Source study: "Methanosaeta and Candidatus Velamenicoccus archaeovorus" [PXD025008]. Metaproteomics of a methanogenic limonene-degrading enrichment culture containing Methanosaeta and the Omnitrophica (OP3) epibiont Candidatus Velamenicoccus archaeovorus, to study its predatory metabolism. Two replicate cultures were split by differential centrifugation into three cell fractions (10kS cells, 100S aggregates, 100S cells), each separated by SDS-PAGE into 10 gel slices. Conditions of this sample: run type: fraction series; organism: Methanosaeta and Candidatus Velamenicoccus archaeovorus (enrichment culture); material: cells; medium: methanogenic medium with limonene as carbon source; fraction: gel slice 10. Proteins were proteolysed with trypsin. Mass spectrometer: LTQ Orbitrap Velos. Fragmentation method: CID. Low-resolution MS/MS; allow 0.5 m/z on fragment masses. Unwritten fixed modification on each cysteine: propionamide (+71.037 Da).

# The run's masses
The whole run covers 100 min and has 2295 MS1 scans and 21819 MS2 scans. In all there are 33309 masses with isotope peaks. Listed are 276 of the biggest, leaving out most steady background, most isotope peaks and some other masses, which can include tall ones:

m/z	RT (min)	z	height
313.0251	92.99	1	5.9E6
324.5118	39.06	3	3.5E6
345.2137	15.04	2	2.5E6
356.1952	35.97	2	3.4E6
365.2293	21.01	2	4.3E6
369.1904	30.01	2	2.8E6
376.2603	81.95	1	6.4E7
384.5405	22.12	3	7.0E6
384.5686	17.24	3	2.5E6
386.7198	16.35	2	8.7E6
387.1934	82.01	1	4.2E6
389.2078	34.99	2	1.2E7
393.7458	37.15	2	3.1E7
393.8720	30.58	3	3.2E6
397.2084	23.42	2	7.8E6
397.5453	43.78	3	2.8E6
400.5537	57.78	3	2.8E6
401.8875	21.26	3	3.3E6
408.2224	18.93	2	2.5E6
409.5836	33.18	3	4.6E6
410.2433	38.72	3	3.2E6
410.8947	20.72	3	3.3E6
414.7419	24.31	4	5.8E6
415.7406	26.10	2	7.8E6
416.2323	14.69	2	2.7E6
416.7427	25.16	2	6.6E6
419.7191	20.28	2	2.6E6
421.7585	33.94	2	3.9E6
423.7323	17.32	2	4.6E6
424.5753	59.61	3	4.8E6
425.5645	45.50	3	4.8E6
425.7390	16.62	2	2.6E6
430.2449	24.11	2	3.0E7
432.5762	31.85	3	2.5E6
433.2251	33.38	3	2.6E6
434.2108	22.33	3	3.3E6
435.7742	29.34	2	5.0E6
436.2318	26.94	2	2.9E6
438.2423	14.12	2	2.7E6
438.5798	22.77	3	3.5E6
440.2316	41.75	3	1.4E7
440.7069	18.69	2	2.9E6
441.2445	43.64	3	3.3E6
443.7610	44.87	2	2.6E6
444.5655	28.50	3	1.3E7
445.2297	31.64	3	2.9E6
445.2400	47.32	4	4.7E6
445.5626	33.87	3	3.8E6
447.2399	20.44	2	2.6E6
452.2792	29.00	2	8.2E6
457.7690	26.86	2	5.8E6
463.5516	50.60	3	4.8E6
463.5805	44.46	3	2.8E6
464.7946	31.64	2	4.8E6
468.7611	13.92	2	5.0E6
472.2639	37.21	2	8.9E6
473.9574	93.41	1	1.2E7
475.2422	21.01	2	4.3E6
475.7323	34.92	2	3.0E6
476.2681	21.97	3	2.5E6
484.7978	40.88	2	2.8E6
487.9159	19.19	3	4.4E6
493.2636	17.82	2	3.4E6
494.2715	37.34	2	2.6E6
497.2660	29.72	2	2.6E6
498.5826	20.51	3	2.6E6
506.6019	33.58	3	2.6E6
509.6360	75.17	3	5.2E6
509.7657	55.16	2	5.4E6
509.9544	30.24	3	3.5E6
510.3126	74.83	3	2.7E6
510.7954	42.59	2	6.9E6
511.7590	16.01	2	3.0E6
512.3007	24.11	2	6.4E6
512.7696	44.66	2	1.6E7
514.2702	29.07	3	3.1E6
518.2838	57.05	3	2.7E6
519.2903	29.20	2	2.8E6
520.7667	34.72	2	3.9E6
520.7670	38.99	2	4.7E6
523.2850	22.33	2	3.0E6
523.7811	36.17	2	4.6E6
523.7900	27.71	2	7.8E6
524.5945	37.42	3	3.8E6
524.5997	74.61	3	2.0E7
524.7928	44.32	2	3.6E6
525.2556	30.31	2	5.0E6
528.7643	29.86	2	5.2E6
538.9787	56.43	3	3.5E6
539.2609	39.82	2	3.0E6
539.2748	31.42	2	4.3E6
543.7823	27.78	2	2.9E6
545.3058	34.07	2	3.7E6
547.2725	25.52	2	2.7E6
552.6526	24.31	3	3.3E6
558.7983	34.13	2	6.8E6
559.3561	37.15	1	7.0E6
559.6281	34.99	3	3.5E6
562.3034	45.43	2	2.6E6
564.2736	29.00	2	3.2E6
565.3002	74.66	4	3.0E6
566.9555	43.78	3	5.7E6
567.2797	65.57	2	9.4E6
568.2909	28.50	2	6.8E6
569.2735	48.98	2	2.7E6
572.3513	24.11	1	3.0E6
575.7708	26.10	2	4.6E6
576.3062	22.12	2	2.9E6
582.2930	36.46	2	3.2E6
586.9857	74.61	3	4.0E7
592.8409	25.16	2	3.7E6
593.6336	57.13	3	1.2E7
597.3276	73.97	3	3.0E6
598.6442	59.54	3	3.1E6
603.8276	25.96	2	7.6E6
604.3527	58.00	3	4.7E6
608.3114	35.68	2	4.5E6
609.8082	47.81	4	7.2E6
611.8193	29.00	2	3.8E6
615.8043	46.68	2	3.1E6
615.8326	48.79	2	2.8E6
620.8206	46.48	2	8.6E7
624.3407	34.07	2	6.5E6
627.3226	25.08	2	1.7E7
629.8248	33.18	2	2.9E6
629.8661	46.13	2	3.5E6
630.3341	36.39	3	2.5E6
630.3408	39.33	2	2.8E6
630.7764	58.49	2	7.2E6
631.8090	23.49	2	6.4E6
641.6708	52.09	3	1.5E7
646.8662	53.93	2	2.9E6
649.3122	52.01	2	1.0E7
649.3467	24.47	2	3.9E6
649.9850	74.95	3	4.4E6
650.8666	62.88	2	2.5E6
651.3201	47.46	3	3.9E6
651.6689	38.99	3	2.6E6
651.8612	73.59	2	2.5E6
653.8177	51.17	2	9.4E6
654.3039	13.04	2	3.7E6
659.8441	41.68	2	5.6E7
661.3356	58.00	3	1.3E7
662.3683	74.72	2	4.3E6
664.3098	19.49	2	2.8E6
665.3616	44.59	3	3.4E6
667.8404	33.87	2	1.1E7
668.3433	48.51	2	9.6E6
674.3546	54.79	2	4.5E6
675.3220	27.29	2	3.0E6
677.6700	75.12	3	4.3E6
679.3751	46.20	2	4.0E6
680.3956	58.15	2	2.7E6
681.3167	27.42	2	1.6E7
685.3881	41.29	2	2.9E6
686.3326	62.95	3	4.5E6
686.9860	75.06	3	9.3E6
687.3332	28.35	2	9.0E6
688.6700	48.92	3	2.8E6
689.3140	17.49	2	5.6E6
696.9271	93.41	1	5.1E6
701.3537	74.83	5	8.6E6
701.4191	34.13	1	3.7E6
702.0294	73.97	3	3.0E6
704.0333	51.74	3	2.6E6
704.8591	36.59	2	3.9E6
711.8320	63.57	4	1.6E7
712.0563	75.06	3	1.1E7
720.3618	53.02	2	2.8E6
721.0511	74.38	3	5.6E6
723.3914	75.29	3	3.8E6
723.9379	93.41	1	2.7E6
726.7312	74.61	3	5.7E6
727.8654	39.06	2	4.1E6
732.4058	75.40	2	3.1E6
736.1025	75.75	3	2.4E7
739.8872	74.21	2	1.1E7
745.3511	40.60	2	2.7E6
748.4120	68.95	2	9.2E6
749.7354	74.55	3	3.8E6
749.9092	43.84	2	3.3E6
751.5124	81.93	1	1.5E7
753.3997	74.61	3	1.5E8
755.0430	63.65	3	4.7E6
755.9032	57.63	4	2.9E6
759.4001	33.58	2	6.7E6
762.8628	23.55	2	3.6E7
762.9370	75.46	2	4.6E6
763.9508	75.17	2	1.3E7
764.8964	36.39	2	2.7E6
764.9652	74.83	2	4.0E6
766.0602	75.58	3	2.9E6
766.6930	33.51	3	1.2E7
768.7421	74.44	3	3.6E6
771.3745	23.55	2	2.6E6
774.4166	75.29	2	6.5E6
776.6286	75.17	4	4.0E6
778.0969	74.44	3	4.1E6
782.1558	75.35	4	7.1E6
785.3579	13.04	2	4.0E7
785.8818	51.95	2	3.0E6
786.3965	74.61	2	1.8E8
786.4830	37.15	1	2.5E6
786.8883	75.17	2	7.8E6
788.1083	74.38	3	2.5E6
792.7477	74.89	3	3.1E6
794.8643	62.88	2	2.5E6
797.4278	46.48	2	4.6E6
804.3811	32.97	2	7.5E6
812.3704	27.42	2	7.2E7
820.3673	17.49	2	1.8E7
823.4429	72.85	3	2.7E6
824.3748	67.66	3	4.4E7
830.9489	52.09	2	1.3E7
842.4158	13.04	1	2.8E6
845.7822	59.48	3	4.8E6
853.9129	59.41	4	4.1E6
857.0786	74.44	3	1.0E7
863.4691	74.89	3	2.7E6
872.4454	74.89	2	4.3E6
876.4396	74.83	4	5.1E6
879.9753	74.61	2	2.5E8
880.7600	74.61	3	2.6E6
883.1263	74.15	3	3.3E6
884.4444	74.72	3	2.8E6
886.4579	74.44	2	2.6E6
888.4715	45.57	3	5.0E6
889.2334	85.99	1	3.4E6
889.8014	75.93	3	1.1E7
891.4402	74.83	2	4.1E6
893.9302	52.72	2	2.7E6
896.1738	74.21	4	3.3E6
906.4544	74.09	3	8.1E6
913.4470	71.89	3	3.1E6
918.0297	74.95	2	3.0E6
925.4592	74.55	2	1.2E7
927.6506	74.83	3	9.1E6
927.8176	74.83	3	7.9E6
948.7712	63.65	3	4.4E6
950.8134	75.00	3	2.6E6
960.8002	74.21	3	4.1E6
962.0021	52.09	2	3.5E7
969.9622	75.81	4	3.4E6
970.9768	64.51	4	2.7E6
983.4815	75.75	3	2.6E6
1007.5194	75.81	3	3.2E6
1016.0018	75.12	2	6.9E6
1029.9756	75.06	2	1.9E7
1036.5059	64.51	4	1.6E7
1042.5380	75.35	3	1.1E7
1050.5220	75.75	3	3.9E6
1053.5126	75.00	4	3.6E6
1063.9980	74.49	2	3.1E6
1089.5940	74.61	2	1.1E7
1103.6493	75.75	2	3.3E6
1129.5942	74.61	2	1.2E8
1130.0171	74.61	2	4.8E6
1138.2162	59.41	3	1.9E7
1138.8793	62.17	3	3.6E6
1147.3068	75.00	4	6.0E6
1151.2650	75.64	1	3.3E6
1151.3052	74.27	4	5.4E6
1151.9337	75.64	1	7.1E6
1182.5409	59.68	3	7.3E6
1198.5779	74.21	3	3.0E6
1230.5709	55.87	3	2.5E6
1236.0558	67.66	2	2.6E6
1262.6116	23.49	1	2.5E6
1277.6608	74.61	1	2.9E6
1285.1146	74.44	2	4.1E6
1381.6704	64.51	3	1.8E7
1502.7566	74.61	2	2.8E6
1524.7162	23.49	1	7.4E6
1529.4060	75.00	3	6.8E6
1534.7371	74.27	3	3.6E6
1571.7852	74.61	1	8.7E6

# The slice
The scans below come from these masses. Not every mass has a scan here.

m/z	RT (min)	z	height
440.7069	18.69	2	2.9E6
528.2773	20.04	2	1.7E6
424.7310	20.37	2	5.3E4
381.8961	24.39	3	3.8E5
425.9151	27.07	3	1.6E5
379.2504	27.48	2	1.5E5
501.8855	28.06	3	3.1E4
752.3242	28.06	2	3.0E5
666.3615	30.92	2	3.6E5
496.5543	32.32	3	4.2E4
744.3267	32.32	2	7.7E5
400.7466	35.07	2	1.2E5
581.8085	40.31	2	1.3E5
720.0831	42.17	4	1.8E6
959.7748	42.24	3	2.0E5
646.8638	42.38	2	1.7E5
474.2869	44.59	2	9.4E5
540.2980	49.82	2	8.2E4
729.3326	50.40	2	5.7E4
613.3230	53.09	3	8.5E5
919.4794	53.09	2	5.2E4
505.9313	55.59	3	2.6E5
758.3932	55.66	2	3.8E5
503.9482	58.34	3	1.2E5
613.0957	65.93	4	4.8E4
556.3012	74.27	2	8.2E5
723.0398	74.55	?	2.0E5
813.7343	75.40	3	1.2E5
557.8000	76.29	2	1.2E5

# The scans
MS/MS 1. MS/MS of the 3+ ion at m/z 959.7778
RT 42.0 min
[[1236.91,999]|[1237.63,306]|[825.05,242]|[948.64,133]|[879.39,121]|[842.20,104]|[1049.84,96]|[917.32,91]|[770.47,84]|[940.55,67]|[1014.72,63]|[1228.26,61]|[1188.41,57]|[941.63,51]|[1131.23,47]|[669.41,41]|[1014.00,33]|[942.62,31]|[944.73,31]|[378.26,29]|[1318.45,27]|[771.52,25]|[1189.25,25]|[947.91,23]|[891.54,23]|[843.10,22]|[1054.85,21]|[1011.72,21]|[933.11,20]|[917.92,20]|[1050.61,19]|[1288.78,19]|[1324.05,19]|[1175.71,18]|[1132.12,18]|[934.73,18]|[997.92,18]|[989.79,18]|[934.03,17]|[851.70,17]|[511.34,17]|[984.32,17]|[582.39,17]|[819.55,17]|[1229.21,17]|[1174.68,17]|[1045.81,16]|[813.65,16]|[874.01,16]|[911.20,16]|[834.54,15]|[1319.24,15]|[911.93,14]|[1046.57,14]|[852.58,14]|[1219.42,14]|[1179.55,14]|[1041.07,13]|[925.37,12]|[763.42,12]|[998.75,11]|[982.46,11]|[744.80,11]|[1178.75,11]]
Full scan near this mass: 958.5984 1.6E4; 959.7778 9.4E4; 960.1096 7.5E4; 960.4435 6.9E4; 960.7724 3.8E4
Peaks accounted for:
- 669.41: y7
- 770.47: y8
- 940.55: y10
- 1011.72: y11
- 842.20: y17++
- 891.54: y18++
- 948.64: y19++
- 1014.00: y20++
- 1049.84: y21++
- 1131.23: y22++
- 1188.41: y23++
- 1236.91: y24++
- 825.05: y24+++
- 1318.45: y25++
- 879.39: y25+++
- 917.32: y26+++
- 1054.85: b20++
- 378.26: a4
- 771.52: y8 isotope
- 941.63: y10 isotope
Assignment: GANYPNYAMNVGHQGEYAGITSAAHAGR
Probability: 99%

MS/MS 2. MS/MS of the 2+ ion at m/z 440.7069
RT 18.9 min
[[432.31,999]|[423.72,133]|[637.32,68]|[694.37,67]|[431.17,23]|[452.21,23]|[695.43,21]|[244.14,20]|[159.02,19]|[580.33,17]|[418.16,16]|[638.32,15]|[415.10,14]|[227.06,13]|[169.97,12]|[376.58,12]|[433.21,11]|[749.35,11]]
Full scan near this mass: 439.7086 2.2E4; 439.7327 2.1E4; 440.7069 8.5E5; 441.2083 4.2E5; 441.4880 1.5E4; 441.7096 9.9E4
Peaks accounted for: none made
Assignment: no peptide assigned

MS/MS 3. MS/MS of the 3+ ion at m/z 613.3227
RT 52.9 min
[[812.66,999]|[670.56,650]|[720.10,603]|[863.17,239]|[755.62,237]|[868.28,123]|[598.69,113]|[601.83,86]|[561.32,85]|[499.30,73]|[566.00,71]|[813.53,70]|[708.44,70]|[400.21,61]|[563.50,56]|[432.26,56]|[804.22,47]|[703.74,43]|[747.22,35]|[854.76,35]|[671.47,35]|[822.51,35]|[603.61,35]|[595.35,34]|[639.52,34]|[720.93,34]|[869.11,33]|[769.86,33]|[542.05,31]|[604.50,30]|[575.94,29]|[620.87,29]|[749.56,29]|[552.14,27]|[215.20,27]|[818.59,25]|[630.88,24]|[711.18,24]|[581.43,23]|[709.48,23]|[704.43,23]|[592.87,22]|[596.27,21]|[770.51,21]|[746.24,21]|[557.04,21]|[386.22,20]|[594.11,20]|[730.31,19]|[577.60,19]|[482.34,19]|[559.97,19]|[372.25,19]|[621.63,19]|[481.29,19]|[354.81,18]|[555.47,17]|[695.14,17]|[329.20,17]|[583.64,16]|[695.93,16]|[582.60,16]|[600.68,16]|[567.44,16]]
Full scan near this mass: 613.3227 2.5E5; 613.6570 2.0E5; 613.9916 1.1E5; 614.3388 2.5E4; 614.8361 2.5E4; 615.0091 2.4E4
Peaks accounted for:
- 432.26: y4
- 561.32: y5
- 708.44: y6
- 822.51: y7
- 563.50: y9++
- 620.87: y10++
- 670.56: y11++
- 720.10: y12++
- 755.62: y13++
- 812.66: y14++
- 863.17: y15++
- 215.20: b2
- 400.21: b4
- 499.30: b5
- 566.00: b10++
- 639.52: b11++
- 709.48: y6 isotope
Assignment: ITNAVVDRFNFEGSLR
Probability: 99%

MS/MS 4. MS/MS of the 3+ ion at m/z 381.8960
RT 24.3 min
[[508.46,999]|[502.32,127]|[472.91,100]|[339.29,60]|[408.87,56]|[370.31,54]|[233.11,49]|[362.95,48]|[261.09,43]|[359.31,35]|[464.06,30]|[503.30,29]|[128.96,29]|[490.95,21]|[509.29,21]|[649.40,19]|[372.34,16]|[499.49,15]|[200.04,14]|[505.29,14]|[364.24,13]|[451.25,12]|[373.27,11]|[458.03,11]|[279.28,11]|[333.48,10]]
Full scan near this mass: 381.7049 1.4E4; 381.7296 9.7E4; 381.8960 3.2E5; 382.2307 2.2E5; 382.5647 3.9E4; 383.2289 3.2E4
Peaks accounted for:
- 359.31: y6++
- 408.87: y7++
- 472.91: y8++
- 508.46: y9++
- 339.29: y9+++
- 362.95: y10+++
Assignment: GAAQVLETVKK
Probability: 99%

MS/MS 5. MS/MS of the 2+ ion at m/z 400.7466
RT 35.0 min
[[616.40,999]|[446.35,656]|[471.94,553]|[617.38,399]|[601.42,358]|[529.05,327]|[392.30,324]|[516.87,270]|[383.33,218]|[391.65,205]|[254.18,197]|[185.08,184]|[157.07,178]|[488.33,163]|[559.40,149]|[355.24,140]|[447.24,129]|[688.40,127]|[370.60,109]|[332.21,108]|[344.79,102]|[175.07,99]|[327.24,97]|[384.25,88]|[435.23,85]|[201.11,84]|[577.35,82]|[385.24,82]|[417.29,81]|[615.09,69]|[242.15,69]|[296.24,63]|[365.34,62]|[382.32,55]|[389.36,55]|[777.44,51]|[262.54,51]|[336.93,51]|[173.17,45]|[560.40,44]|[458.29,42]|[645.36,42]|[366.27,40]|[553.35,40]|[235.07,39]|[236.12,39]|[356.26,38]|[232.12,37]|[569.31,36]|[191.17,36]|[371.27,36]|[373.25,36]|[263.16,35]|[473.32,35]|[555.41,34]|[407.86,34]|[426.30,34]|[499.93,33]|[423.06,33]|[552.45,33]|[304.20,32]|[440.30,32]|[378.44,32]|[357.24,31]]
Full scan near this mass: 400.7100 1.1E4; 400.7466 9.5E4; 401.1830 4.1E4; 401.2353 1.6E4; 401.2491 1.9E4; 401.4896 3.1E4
Peaks accounted for:
- 446.35: y4
- 559.40: y5
- 616.40: y6
- 185.08: b2
- 242.15: b3
- 355.24: b4
- 426.30: b5
- 157.07: a2
- 327.24: a4
- 391.65: prec-H2O++
- 356.26: b4 isotope
- 447.24: y4 isotope
- 560.40: y5 isotope
- 617.38: y6 isotope
Assignment: ALGIALDK
Probability: 99%

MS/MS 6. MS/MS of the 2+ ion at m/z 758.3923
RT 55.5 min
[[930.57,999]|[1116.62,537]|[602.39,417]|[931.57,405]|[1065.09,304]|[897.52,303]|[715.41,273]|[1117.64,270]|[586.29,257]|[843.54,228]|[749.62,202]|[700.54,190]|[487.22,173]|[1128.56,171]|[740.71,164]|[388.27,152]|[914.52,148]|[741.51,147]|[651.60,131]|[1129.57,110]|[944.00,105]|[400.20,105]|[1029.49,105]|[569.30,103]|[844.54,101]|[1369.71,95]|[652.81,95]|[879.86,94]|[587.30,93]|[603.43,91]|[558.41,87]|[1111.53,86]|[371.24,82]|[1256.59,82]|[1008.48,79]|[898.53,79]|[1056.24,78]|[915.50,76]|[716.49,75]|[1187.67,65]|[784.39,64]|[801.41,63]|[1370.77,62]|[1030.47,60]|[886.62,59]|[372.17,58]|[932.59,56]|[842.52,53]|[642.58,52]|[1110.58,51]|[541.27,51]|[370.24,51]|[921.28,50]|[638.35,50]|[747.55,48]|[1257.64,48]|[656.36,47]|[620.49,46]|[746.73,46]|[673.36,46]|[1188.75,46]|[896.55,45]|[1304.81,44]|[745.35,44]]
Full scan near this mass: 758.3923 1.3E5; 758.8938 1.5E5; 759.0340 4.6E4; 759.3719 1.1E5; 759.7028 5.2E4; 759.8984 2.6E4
Peaks accounted for:
- 388.27: y3
- 487.22: y4
- 602.39: y5
- 715.41: y6
- 843.54: y7
- 930.57: y8
- 1116.62: y9
- 1187.67: y10
- 651.60: y11++
- 400.20: b4
- 586.29: b5
- 673.36: b6
- 801.41: b7
- 914.52: b8
- 1029.49: b9
- 1128.56: b10
- 1256.59: b11
- 1369.71: b12
- 370.24: y3-H2O
- 371.24: y3-NH3
- 569.30: b5-NH3
- 656.36: b6-NH3
- 784.39: b7-NH3
- 896.55: b8-H2O
- 897.52: b8-NH3
- 1110.58: b10-H2O
- 1111.53: b10-NH3
- 749.62: prec-H2O++
- 587.30: b5 isotope
- 603.43: y5 isotope
- 716.49: y6 isotope
- 844.54: y7 isotope
- 898.53: b8-NH3 isotope
- 915.50: b8 isotope
- 931.57: y8 isotope
- 1030.47: b9 isotope
- 1117.64: y9 isotope
- 1129.57: b10 isotope
- 1188.75: y10 isotope
- 1257.64: b11 isotope
- 1370.77: b12 isotope
Assignment: VDNAWSQIDVQLK
Probability: 99%

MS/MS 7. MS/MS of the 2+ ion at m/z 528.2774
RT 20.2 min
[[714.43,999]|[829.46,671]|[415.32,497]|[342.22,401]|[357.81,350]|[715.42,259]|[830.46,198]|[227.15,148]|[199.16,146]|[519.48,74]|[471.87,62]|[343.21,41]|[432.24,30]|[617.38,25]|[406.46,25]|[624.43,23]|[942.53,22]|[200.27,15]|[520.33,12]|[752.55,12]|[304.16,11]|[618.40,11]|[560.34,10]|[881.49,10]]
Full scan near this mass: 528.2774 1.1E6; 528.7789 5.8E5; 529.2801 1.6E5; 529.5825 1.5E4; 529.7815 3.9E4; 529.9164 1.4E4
Peaks accounted for:
- 304.16: y2
- 432.24: y3
- 560.34: y4
- 617.38: y5
- 714.43: y6
- 357.81: y6++
- 829.46: y7
- 415.32: y7++
- 942.53: y8
- 471.87: y8++
- 227.15: b2
- 342.22: b3
- 624.43: b6
- 752.55: b7
- 881.49: b8
- 406.46: y7-H2O++
- 199.16: a2
- 519.48: prec-H2O++
- 618.40: y5 isotope
- 715.42: y6 isotope
- 830.46: y7 isotope
Assignment: ILDPGQQER
Probability: 99%

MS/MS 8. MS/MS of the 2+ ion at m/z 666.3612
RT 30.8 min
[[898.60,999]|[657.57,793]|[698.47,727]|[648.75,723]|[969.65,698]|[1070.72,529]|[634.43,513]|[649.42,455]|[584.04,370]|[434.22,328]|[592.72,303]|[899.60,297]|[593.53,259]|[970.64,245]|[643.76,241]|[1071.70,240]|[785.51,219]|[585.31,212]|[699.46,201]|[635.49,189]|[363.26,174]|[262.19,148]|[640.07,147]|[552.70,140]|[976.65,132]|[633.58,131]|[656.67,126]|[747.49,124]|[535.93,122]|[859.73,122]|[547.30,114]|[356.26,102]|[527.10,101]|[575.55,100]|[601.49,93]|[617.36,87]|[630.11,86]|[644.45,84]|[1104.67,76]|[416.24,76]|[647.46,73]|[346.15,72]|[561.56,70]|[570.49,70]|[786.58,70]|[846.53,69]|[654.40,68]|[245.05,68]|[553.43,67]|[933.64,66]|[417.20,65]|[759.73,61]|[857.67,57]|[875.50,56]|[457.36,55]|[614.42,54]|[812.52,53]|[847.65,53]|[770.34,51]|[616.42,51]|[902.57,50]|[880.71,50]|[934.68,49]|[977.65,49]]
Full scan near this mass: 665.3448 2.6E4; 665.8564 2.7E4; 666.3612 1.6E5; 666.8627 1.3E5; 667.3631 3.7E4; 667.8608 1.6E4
Peaks accounted for:
- 262.19: y2
- 363.26: y3
- 434.22: y4
- 547.30: y5
- 634.43: y6
- 747.49: y7
- 875.50: y8
- 976.65: y9
- 356.26: b4
- 457.36: b5
- 585.31: b6
- 698.47: b7
- 785.51: b8
- 898.60: b9
- 969.65: b10
- 1070.72: b11
- 535.93: b11++
- 245.05: y2-NH3
- 346.15: y3-NH3
- 416.24: y4-H2O
- 616.42: y6-H2O
- 617.36: y6-NH3
- 880.71: b9-H2O
- 657.57: prec-H2O++
- 635.49: y6 isotope
- 699.46: b7 isotope
- 786.58: b8 isotope
- 899.60: b9 isotope
- 970.64: b10 isotope
- 977.65: y9 isotope
- 1071.70: b11 isotope
Assignment: KAGVTQISIATNE
Probability: 99%

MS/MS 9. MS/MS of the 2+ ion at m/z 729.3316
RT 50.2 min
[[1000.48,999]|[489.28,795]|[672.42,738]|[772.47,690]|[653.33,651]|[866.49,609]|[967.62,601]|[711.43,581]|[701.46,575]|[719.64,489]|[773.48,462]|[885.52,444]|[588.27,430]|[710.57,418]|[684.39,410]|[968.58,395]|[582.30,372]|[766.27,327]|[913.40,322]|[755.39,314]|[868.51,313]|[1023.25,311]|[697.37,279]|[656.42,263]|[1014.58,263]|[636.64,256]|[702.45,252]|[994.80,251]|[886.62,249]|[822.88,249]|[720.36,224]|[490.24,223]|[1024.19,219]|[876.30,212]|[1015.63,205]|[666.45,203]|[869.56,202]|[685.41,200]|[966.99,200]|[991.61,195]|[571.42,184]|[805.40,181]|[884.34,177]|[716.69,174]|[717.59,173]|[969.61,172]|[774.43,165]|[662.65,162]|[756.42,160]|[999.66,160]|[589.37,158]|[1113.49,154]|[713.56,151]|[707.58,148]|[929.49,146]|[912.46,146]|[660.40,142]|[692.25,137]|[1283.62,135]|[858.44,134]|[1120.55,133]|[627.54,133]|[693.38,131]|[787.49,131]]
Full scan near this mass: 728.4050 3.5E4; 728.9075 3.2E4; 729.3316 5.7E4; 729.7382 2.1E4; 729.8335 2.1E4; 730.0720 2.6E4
Peaks accounted for:
- 582.30: y4
- 653.33: y5
- 766.27: y6
- 913.40: y7
- 1000.48: y8
- 1113.49: y9
- 692.25: b7
- 805.40: b8
- 876.30: b9
- 991.61: b10
- 1120.55: b11
- 1283.62: b12
- 787.49: b8-H2O
- 858.44: b9-H2O
- 720.36: prec-H2O++
Assignment: AGDTLSM[Oxidation]IADEYR
Probability: 99%

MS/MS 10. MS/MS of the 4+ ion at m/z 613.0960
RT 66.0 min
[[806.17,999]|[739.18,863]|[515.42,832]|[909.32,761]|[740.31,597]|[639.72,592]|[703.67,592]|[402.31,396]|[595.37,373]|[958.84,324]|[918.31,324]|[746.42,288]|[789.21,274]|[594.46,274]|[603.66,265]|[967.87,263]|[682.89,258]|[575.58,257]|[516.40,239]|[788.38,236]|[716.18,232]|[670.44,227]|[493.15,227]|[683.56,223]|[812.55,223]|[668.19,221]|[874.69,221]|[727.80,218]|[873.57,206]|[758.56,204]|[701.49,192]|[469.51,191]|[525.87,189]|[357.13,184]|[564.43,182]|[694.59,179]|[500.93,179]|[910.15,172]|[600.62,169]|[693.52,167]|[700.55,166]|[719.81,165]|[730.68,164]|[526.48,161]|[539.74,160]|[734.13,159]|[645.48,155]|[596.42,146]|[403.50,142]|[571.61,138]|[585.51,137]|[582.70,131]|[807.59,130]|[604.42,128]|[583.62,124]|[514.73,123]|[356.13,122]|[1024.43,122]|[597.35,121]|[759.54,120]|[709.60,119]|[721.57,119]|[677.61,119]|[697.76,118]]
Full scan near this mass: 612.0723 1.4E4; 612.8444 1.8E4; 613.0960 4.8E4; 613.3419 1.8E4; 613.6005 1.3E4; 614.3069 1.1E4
Peaks accounted for:
- 402.31: y3
- 515.42: y4
- 701.49: y6
- 758.56: y7
- 873.57: y8
- 806.17: y16++
- 575.58: b10++
- 668.19: b12++
- 703.67: b13++
- 739.18: b14++
- 788.38: b15++
- 874.69: b17++
- 918.31: b18++
- 403.50: y3 isotope
- 516.40: y4 isotope
- 759.54: y7 isotope
Assignment: VLEEPLRQLAANAAVDGSVIVQR with an M+1 precursor
Probability: 98%

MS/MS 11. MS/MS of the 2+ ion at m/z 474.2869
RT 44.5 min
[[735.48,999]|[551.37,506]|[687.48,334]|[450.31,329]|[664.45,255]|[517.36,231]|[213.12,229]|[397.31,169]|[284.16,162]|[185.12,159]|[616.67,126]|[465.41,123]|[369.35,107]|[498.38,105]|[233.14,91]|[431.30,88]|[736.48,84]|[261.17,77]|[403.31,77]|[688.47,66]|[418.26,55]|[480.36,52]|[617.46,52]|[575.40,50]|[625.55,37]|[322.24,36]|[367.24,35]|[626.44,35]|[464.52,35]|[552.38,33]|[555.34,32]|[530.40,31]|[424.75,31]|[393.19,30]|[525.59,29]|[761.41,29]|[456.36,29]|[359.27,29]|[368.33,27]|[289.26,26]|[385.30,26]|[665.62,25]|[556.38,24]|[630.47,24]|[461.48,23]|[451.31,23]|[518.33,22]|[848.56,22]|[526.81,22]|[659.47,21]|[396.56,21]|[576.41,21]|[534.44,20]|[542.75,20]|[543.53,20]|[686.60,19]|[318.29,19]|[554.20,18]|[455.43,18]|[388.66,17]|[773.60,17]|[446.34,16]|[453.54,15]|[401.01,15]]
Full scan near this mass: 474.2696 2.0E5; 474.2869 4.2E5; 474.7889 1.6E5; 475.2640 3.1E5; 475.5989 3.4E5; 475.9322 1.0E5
Peaks accounted for:
- 322.24: y2
- 393.19: y3
- 450.31: y4
- 551.37: y5
- 664.45: y6
- 735.48: y7
- 848.56: y8
- 213.12: b2
- 284.16: b3
- 397.31: b4
- 498.38: b5
- 555.34: b6
- 626.44: b7
- 773.60: b8
- 480.36: b5-H2O
- 185.12: a2
- 369.35: a4
- 465.41: prec-H2O++
- 451.31: y4 isotope
- 552.38: y5 isotope
- 665.62: y6 isotope
- 736.48: y7 isotope
Assignment: VLALTGAFR
Probability: 99%

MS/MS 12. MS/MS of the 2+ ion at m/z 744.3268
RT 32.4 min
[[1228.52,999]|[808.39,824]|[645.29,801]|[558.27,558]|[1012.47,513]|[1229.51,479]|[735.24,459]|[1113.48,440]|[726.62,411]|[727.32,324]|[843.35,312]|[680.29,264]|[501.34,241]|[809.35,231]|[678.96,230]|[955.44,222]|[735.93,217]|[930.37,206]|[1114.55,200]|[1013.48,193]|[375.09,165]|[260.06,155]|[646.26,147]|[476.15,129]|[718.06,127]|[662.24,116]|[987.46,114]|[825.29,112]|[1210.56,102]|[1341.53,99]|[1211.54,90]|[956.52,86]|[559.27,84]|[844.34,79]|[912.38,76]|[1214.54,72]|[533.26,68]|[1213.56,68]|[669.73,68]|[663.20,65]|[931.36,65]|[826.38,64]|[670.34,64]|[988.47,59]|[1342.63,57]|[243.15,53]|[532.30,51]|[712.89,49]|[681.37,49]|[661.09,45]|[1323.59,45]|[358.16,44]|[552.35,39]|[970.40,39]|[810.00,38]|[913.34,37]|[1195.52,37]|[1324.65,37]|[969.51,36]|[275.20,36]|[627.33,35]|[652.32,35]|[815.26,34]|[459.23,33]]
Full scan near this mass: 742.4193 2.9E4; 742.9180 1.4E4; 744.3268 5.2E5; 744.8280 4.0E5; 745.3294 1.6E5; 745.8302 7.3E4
Peaks accounted for:
- 275.20: y2
- 501.34: y4
- 558.27: y5
- 645.29: y6
- 808.39: y7
- 955.44: y8
- 1012.47: y9
- 1113.48: y10
- 1228.52: y11
- 678.96: y12++
- 260.06: b2
- 375.09: b3
- 476.15: b4
- 533.26: b5
- 680.29: b6
- 843.35: b7
- 930.37: b8
- 987.46: b9
- 1213.56: b11
- 1341.53: b12
- 627.33: y6-H2O
- 1210.56: y11-H2O
- 243.15: b2-NH3
- 358.16: b3-NH3
- 459.23: b4-NH3
- 662.24: b6-H2O
- 825.29: b7-H2O
- 912.38: b8-H2O
- 970.40: b9-NH3
- 1195.52: b11-H2O
- 1323.59: b12-H2O
- 652.32: a6
- 815.26: a7
- 735.24: prec-H2O++
- 559.27: y5 isotope
- 646.26: y6 isotope
- 681.37: b6 isotope
- 809.35: y7 isotope
- 844.34: b7 isotope
- 931.36: b8 isotope
- 956.52: y8 isotope
- 988.47: b9 isotope
- 1013.48: y9 isotope
- 1114.55: y10 isotope
- 1229.51: y11 isotope
- 1324.65: b12-H2O isotope
- 1342.63: b12 isotope
Assignment: MQDTGFYSGPEQK
Probability: 99%

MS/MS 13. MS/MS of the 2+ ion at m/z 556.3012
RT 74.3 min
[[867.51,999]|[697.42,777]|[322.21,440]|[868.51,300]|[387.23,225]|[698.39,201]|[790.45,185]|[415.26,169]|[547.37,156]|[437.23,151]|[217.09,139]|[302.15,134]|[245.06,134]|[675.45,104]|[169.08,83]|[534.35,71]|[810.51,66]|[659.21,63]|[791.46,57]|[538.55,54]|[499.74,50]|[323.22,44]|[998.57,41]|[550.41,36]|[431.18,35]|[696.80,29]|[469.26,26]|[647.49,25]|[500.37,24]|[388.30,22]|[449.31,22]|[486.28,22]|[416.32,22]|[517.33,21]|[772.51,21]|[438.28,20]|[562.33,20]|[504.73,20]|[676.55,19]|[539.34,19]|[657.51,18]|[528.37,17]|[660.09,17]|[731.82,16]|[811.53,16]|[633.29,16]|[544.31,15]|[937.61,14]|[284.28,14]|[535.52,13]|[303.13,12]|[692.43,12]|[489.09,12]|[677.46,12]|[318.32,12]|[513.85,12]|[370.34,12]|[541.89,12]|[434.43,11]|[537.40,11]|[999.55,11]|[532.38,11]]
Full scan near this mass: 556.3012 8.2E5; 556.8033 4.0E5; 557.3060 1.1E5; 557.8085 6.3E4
Peaks accounted for:
- 322.21: y2
- 437.23: y3
- 550.41: y4
- 697.42: y5
- 810.51: y6
- 867.51: y7
- 998.57: y8
- 499.74: y8++
- 245.06: b2
- 302.15: b3
- 415.26: b4
- 562.33: b5
- 675.45: b6
- 790.45: b7
- 772.51: b7-H2O
- 217.09: a2
- 387.23: a4
- 534.35: a5
- 647.49: a6
- 547.37: prec-H2O++
- 416.32: b4 isotope
- 438.28: y3 isotope
- 676.55: b6 isotope
- 698.39: y5 isotope
- 791.46: b7 isotope
- 811.53: y6 isotope
- 868.51: y7 isotope
- 999.55: y8 isotope
Assignment: LMGLFIDFR
Probability: 99%

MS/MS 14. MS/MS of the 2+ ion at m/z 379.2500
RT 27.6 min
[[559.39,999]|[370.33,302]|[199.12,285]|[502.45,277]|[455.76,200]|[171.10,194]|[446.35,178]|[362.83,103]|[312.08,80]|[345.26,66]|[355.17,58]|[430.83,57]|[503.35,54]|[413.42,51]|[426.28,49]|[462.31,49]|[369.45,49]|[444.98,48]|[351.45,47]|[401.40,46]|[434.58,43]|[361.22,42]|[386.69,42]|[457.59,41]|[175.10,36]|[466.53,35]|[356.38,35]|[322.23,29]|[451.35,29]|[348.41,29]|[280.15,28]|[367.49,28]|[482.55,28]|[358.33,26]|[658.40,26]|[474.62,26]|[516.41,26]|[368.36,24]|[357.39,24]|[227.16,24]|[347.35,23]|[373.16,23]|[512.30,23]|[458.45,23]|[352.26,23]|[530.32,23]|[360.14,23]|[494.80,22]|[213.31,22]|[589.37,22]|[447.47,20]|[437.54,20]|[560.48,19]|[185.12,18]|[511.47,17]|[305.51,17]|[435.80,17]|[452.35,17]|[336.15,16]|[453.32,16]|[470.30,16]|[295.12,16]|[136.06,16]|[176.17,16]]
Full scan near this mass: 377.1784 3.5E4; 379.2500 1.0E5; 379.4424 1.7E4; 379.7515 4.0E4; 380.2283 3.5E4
Peaks accounted for:
- 175.10: y1
- 345.26: y3
- 446.35: y4
- 559.39: y5
- 658.40: y6
- 199.12: b2
- 312.08: b3
- 413.42: b4
- 470.30: b5
- 171.10: a2
- 370.33: prec-H2O++
- 447.47: y4 isotope
- 560.48: y5 isotope
Assignment: VVLTGIR
Probability: 85%

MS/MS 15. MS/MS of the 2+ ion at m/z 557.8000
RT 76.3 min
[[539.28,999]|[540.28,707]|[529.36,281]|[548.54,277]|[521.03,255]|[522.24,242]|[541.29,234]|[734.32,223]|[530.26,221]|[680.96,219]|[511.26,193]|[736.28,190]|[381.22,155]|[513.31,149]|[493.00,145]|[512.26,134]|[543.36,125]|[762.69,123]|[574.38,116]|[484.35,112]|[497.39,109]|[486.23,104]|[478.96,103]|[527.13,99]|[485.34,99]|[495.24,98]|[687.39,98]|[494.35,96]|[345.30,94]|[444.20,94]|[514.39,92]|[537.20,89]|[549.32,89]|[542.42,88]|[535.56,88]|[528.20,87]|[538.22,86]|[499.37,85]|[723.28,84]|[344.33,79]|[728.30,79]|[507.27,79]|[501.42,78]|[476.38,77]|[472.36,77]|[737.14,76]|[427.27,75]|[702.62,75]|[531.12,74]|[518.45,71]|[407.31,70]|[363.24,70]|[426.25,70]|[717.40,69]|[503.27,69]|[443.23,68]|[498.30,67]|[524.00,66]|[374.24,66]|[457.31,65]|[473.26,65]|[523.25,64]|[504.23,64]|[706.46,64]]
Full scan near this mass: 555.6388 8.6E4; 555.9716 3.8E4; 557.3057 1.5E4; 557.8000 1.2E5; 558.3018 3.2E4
Peaks accounted for:
- 381.22: y3
- 494.35: y4
- 507.27: b4
- 734.32: b6
- 363.24: y3-H2O
- 717.40: b6-NH3
Assignment: VFLFNIFSQ
Probability: 90%

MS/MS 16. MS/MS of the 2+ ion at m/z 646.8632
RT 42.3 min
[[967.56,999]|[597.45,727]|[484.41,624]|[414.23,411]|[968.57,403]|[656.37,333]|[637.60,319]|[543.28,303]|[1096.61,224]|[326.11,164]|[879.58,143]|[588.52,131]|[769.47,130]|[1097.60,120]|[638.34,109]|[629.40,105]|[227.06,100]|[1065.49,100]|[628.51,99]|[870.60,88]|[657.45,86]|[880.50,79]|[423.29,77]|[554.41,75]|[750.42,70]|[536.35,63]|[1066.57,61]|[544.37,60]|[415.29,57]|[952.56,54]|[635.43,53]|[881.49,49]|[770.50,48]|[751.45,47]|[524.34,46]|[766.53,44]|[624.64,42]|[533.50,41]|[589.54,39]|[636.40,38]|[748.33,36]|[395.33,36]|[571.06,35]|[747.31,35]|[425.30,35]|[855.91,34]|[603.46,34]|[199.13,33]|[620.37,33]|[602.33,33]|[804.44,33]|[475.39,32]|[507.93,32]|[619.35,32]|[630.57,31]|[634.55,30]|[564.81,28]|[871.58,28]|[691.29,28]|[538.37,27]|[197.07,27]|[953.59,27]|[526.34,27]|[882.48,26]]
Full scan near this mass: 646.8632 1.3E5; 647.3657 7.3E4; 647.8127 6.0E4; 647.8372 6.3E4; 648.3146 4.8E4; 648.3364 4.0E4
Peaks accounted for:
- 414.23: y4
- 543.28: y5
- 656.37: y6
- 769.47: y7
- 870.60: y8
- 967.56: y9
- 484.41: y9++
- 1096.61: y10
- 597.45: y11++
- 197.07: b2
- 326.11: b3
- 423.29: b4
- 524.34: b5
- 750.42: b7
- 879.58: b8
- 526.34: y5-NH3
- 588.52: y11-H2O++
- 619.35: b6-H2O
- 395.33: a4
- 637.60: prec-H2O++
- 415.29: y4 isotope
- 544.37: y5 isotope
- 657.45: y6 isotope
- 770.50: y7 isotope
- 871.58: y8 isotope
- 880.50: b8 isotope
- 968.57: y9 isotope
- 1097.60: y10 isotope
Assignment: VPEPTLLEPAAR
Probability: 99%

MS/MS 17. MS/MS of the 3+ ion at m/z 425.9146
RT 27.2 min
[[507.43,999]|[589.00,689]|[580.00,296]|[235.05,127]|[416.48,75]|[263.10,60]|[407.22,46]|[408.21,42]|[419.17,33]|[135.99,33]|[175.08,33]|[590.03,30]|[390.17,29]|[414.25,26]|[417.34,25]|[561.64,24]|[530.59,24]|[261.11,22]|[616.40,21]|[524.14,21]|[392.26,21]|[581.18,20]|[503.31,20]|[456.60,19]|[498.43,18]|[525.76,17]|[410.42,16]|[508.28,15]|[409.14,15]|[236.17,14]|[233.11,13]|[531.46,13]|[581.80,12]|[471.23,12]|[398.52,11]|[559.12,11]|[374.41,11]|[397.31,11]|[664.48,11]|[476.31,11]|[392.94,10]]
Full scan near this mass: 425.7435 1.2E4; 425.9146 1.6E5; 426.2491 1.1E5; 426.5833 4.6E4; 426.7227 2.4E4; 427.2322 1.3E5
Peaks accounted for:
- 392.26: y7++
- 507.43: y9++
- 589.00: y10++
- 263.10: b2
- 580.00: y10-H2O++
- 235.05: a2
- 135.99: imm Y
Assignment: VYTEAIKPNLK
Probability: 95%

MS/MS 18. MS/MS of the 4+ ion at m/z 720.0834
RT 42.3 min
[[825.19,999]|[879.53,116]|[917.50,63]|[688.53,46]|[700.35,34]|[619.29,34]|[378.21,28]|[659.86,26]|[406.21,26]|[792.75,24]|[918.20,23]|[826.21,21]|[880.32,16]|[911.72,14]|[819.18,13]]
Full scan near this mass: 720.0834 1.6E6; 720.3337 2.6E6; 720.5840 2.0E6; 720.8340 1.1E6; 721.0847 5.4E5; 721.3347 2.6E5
Peaks accounted for:
- 825.19: y24+++
- 879.53: y25+++
- 406.21: b4
- 378.21: a4
Assignment: GANYPNYAMNVGHQGEYAGITSAAHAGR
Probability: 60%

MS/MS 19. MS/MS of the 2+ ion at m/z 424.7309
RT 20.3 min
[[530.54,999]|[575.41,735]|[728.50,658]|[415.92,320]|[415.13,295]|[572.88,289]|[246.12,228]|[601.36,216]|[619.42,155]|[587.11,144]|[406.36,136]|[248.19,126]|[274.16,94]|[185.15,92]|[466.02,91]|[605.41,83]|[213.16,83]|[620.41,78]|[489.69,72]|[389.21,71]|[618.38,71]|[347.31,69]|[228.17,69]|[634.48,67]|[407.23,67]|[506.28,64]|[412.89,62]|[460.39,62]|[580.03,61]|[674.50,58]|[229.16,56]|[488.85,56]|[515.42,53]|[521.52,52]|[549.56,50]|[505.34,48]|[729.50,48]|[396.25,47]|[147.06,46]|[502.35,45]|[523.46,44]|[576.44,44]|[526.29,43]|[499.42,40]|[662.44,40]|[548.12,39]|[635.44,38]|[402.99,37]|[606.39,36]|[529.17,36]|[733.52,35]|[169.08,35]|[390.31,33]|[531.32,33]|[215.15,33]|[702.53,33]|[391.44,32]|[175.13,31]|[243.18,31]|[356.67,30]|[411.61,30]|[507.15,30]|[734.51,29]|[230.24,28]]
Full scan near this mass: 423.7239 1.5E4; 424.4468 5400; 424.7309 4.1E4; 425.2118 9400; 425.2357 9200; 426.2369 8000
Peaks accounted for:
- 248.19: y2
- 347.31: y3
- 460.39: y4
- 575.41: y5
- 674.50: y6
- 274.16: b2
- 389.21: b3
- 502.35: b4
- 601.36: b5
- 702.53: b6
- 246.12: a2
- 415.92: prec-H2O++
- 576.44: y5 isotope
Assignment: CVDIVTK
Probability: 99%

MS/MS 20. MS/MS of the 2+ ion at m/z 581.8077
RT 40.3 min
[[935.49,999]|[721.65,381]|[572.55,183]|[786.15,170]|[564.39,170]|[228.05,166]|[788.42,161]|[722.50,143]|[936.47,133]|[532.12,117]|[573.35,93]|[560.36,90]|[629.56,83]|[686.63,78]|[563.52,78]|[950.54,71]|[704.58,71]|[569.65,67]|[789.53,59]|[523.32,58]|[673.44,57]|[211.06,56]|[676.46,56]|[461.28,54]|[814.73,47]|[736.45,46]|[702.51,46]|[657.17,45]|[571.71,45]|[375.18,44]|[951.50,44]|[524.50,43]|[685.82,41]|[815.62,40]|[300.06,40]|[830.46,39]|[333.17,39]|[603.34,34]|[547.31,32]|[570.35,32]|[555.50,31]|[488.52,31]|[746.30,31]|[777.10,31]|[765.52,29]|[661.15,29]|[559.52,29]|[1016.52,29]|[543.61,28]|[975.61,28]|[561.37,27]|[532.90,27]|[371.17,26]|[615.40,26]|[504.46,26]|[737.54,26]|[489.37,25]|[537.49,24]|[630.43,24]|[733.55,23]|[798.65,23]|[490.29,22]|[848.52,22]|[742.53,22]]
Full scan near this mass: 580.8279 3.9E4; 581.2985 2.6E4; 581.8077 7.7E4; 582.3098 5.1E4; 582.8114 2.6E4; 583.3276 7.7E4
Peaks accounted for:
- 333.17: y3
- 461.28: y4
- 560.36: y5
- 673.44: y6
- 788.42: y7
- 935.49: y8
- 532.12: y9++
- 228.05: b2
- 375.18: b3
- 490.29: b4
- 603.34: b5
- 702.51: b6
- 830.46: b7
- 1016.52: b9
- 211.06: b2-NH3
- 572.55: prec-H2O++
- 561.37: y5 isotope
- 789.53: y7 isotope
- 936.47: y8 isotope
Assignment: VQFDIVQGEK
Probability: 99%

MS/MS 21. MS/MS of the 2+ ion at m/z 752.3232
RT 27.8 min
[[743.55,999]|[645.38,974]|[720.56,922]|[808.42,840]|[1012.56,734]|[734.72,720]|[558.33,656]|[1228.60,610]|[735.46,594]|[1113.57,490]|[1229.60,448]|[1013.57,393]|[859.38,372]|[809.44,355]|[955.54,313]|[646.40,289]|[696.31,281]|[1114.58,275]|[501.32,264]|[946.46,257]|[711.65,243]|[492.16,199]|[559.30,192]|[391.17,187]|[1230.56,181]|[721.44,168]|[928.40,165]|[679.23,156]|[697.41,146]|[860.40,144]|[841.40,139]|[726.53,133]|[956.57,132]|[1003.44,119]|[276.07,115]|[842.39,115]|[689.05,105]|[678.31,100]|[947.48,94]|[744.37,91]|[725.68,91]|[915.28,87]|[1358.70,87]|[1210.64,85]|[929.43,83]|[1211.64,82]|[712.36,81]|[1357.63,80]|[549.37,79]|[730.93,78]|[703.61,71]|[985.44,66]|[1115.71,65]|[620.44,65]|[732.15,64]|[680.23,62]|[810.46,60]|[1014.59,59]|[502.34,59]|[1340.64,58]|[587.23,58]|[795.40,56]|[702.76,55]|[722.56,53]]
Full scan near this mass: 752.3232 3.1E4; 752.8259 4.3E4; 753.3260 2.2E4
Relative to scan 12, the neutral mass is about 15.99 Da heavier. Recurring here: scan 12's y4, y5, y6, y7, y8, y9, y10 and y11. Shifted by that mass: scan 12's b2 to 276.07, b3 to 391.17, b4 to 492.16, b5 to 549.37, b6 to 696.31.
Peaks accounted for:
- 501.32: y4
- 558.33: y5
- 645.38: y6
- 808.42: y7
- 955.54: y8
- 1012.56: y9
- 1113.57: y10
- 1228.60: y11
- 276.07: b2
- 391.17: b3
- 492.16: b4
- 549.37: b5
- 696.31: b6
- 859.38: b7
- 946.46: b8
- 1003.44: b9
- 1357.63: b12
- 1210.64: y11-H2O
- 678.31: b6-H2O
- 841.40: b7-H2O
- 928.40: b8-H2O
- 985.44: b9-H2O
- 1340.64: b12-NH3
- 679.23: b6-NH3 or y12++
- 743.55: prec-H2O++
- 502.34: y4 isotope
- 559.30: y5 isotope
- 646.40: y6 isotope
- 697.41: b6 isotope
- 809.44: y7 isotope
- 860.40: b7 isotope
- 947.48: b8 isotope
- 956.57: y8 isotope
- 1013.57: y9 isotope
- 1114.58: y10 isotope
Assignment: M[Oxidation]QDTGFYSGPEQK
Probability: 99%

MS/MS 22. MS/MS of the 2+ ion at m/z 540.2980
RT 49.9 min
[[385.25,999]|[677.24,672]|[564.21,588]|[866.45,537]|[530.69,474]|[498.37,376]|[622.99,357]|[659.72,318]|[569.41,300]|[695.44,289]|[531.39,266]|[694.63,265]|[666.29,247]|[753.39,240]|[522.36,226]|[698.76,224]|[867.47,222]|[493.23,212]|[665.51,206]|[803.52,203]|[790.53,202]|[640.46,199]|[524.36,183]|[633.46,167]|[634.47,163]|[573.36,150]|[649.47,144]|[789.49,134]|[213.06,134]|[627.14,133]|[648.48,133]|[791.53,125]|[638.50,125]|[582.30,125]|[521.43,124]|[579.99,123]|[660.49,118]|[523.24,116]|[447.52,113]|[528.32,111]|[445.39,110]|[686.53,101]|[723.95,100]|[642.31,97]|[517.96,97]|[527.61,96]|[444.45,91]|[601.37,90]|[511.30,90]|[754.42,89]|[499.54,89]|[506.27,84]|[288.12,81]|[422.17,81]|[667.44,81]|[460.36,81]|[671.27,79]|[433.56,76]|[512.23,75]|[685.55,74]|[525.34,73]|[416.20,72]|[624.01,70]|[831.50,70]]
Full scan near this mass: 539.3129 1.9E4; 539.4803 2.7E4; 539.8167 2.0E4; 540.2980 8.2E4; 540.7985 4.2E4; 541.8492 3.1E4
Peaks accounted for:
- 288.12: y2
- 385.25: y3
- 498.37: y4
- 569.41: y5
- 640.46: y6
- 803.52: y7
- 511.30: b4
- 582.30: b5
- 695.44: b6
- 422.17: b3-H2O
- 493.23: b4-H2O
- 564.21: b5-H2O
- 531.39: prec-H2O++
- 499.54: y4 isotope
Assignment: EFYAAIPIR
Probability: 99%

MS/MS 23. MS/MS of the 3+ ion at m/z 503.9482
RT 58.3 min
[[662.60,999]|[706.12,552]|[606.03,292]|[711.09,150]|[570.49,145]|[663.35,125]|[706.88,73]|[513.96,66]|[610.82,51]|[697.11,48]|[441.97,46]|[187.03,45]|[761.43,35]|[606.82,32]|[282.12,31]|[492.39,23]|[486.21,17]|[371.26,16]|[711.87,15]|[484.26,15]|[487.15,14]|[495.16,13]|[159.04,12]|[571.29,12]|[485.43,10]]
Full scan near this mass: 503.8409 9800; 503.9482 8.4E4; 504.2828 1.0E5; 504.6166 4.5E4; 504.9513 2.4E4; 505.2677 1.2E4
Peaks accounted for:
- 513.96: y9++
- 570.49: y10++
- 606.03: y11++
- 662.60: y12++
- 441.97: y12+++
- 706.12: y13++
- 187.03: b2
- 282.12: b3-H2O
Assignment: VSLALGVFDKGFEK
Probability: 90%

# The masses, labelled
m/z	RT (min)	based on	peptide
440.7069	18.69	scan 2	unknown
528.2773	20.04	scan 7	ILDPGQQER
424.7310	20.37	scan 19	CVDIVTK
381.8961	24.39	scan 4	GAAQVLETVKK
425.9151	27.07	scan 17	VYTEAIKPNLK
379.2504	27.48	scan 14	VVLTGIR
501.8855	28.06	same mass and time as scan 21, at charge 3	M[Oxidation]QDTGFYSGPEQK
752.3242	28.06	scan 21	M[Oxidation]QDTGFYSGPEQK
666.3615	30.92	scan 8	KAGVTQISIATNE
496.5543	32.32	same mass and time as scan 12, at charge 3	MQDTGFYSGPEQK
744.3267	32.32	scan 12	MQDTGFYSGPEQK
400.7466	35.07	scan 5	ALGIALDK
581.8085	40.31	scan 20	VQFDIVQGEK
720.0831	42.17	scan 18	GANYPNYAMNVGHQGEYAGITSAAHAGR (uncertain)
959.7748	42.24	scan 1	GANYPNYAMNVGHQGEYAGITSAAHAGR
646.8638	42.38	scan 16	VPEPTLLEPAAR
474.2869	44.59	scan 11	VLALTGAFR
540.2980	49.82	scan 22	EFYAAIPIR
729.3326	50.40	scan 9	AGDTLSM[Oxidation]IADEYR
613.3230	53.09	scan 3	ITNAVVDRFNFEGSLR
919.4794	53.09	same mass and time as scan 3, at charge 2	ITNAVVDRFNFEGSLR
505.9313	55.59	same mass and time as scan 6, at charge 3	VDNAWSQIDVQLK
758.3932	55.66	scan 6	VDNAWSQIDVQLK
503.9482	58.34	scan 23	VSLALGVFDKGFEK
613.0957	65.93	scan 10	VLEEPLRQLAANAAVDGSVIVQR with an M+1 precursor
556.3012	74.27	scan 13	LMGLFIDFR
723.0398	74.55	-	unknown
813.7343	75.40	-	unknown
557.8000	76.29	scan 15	VFLFNIFSQ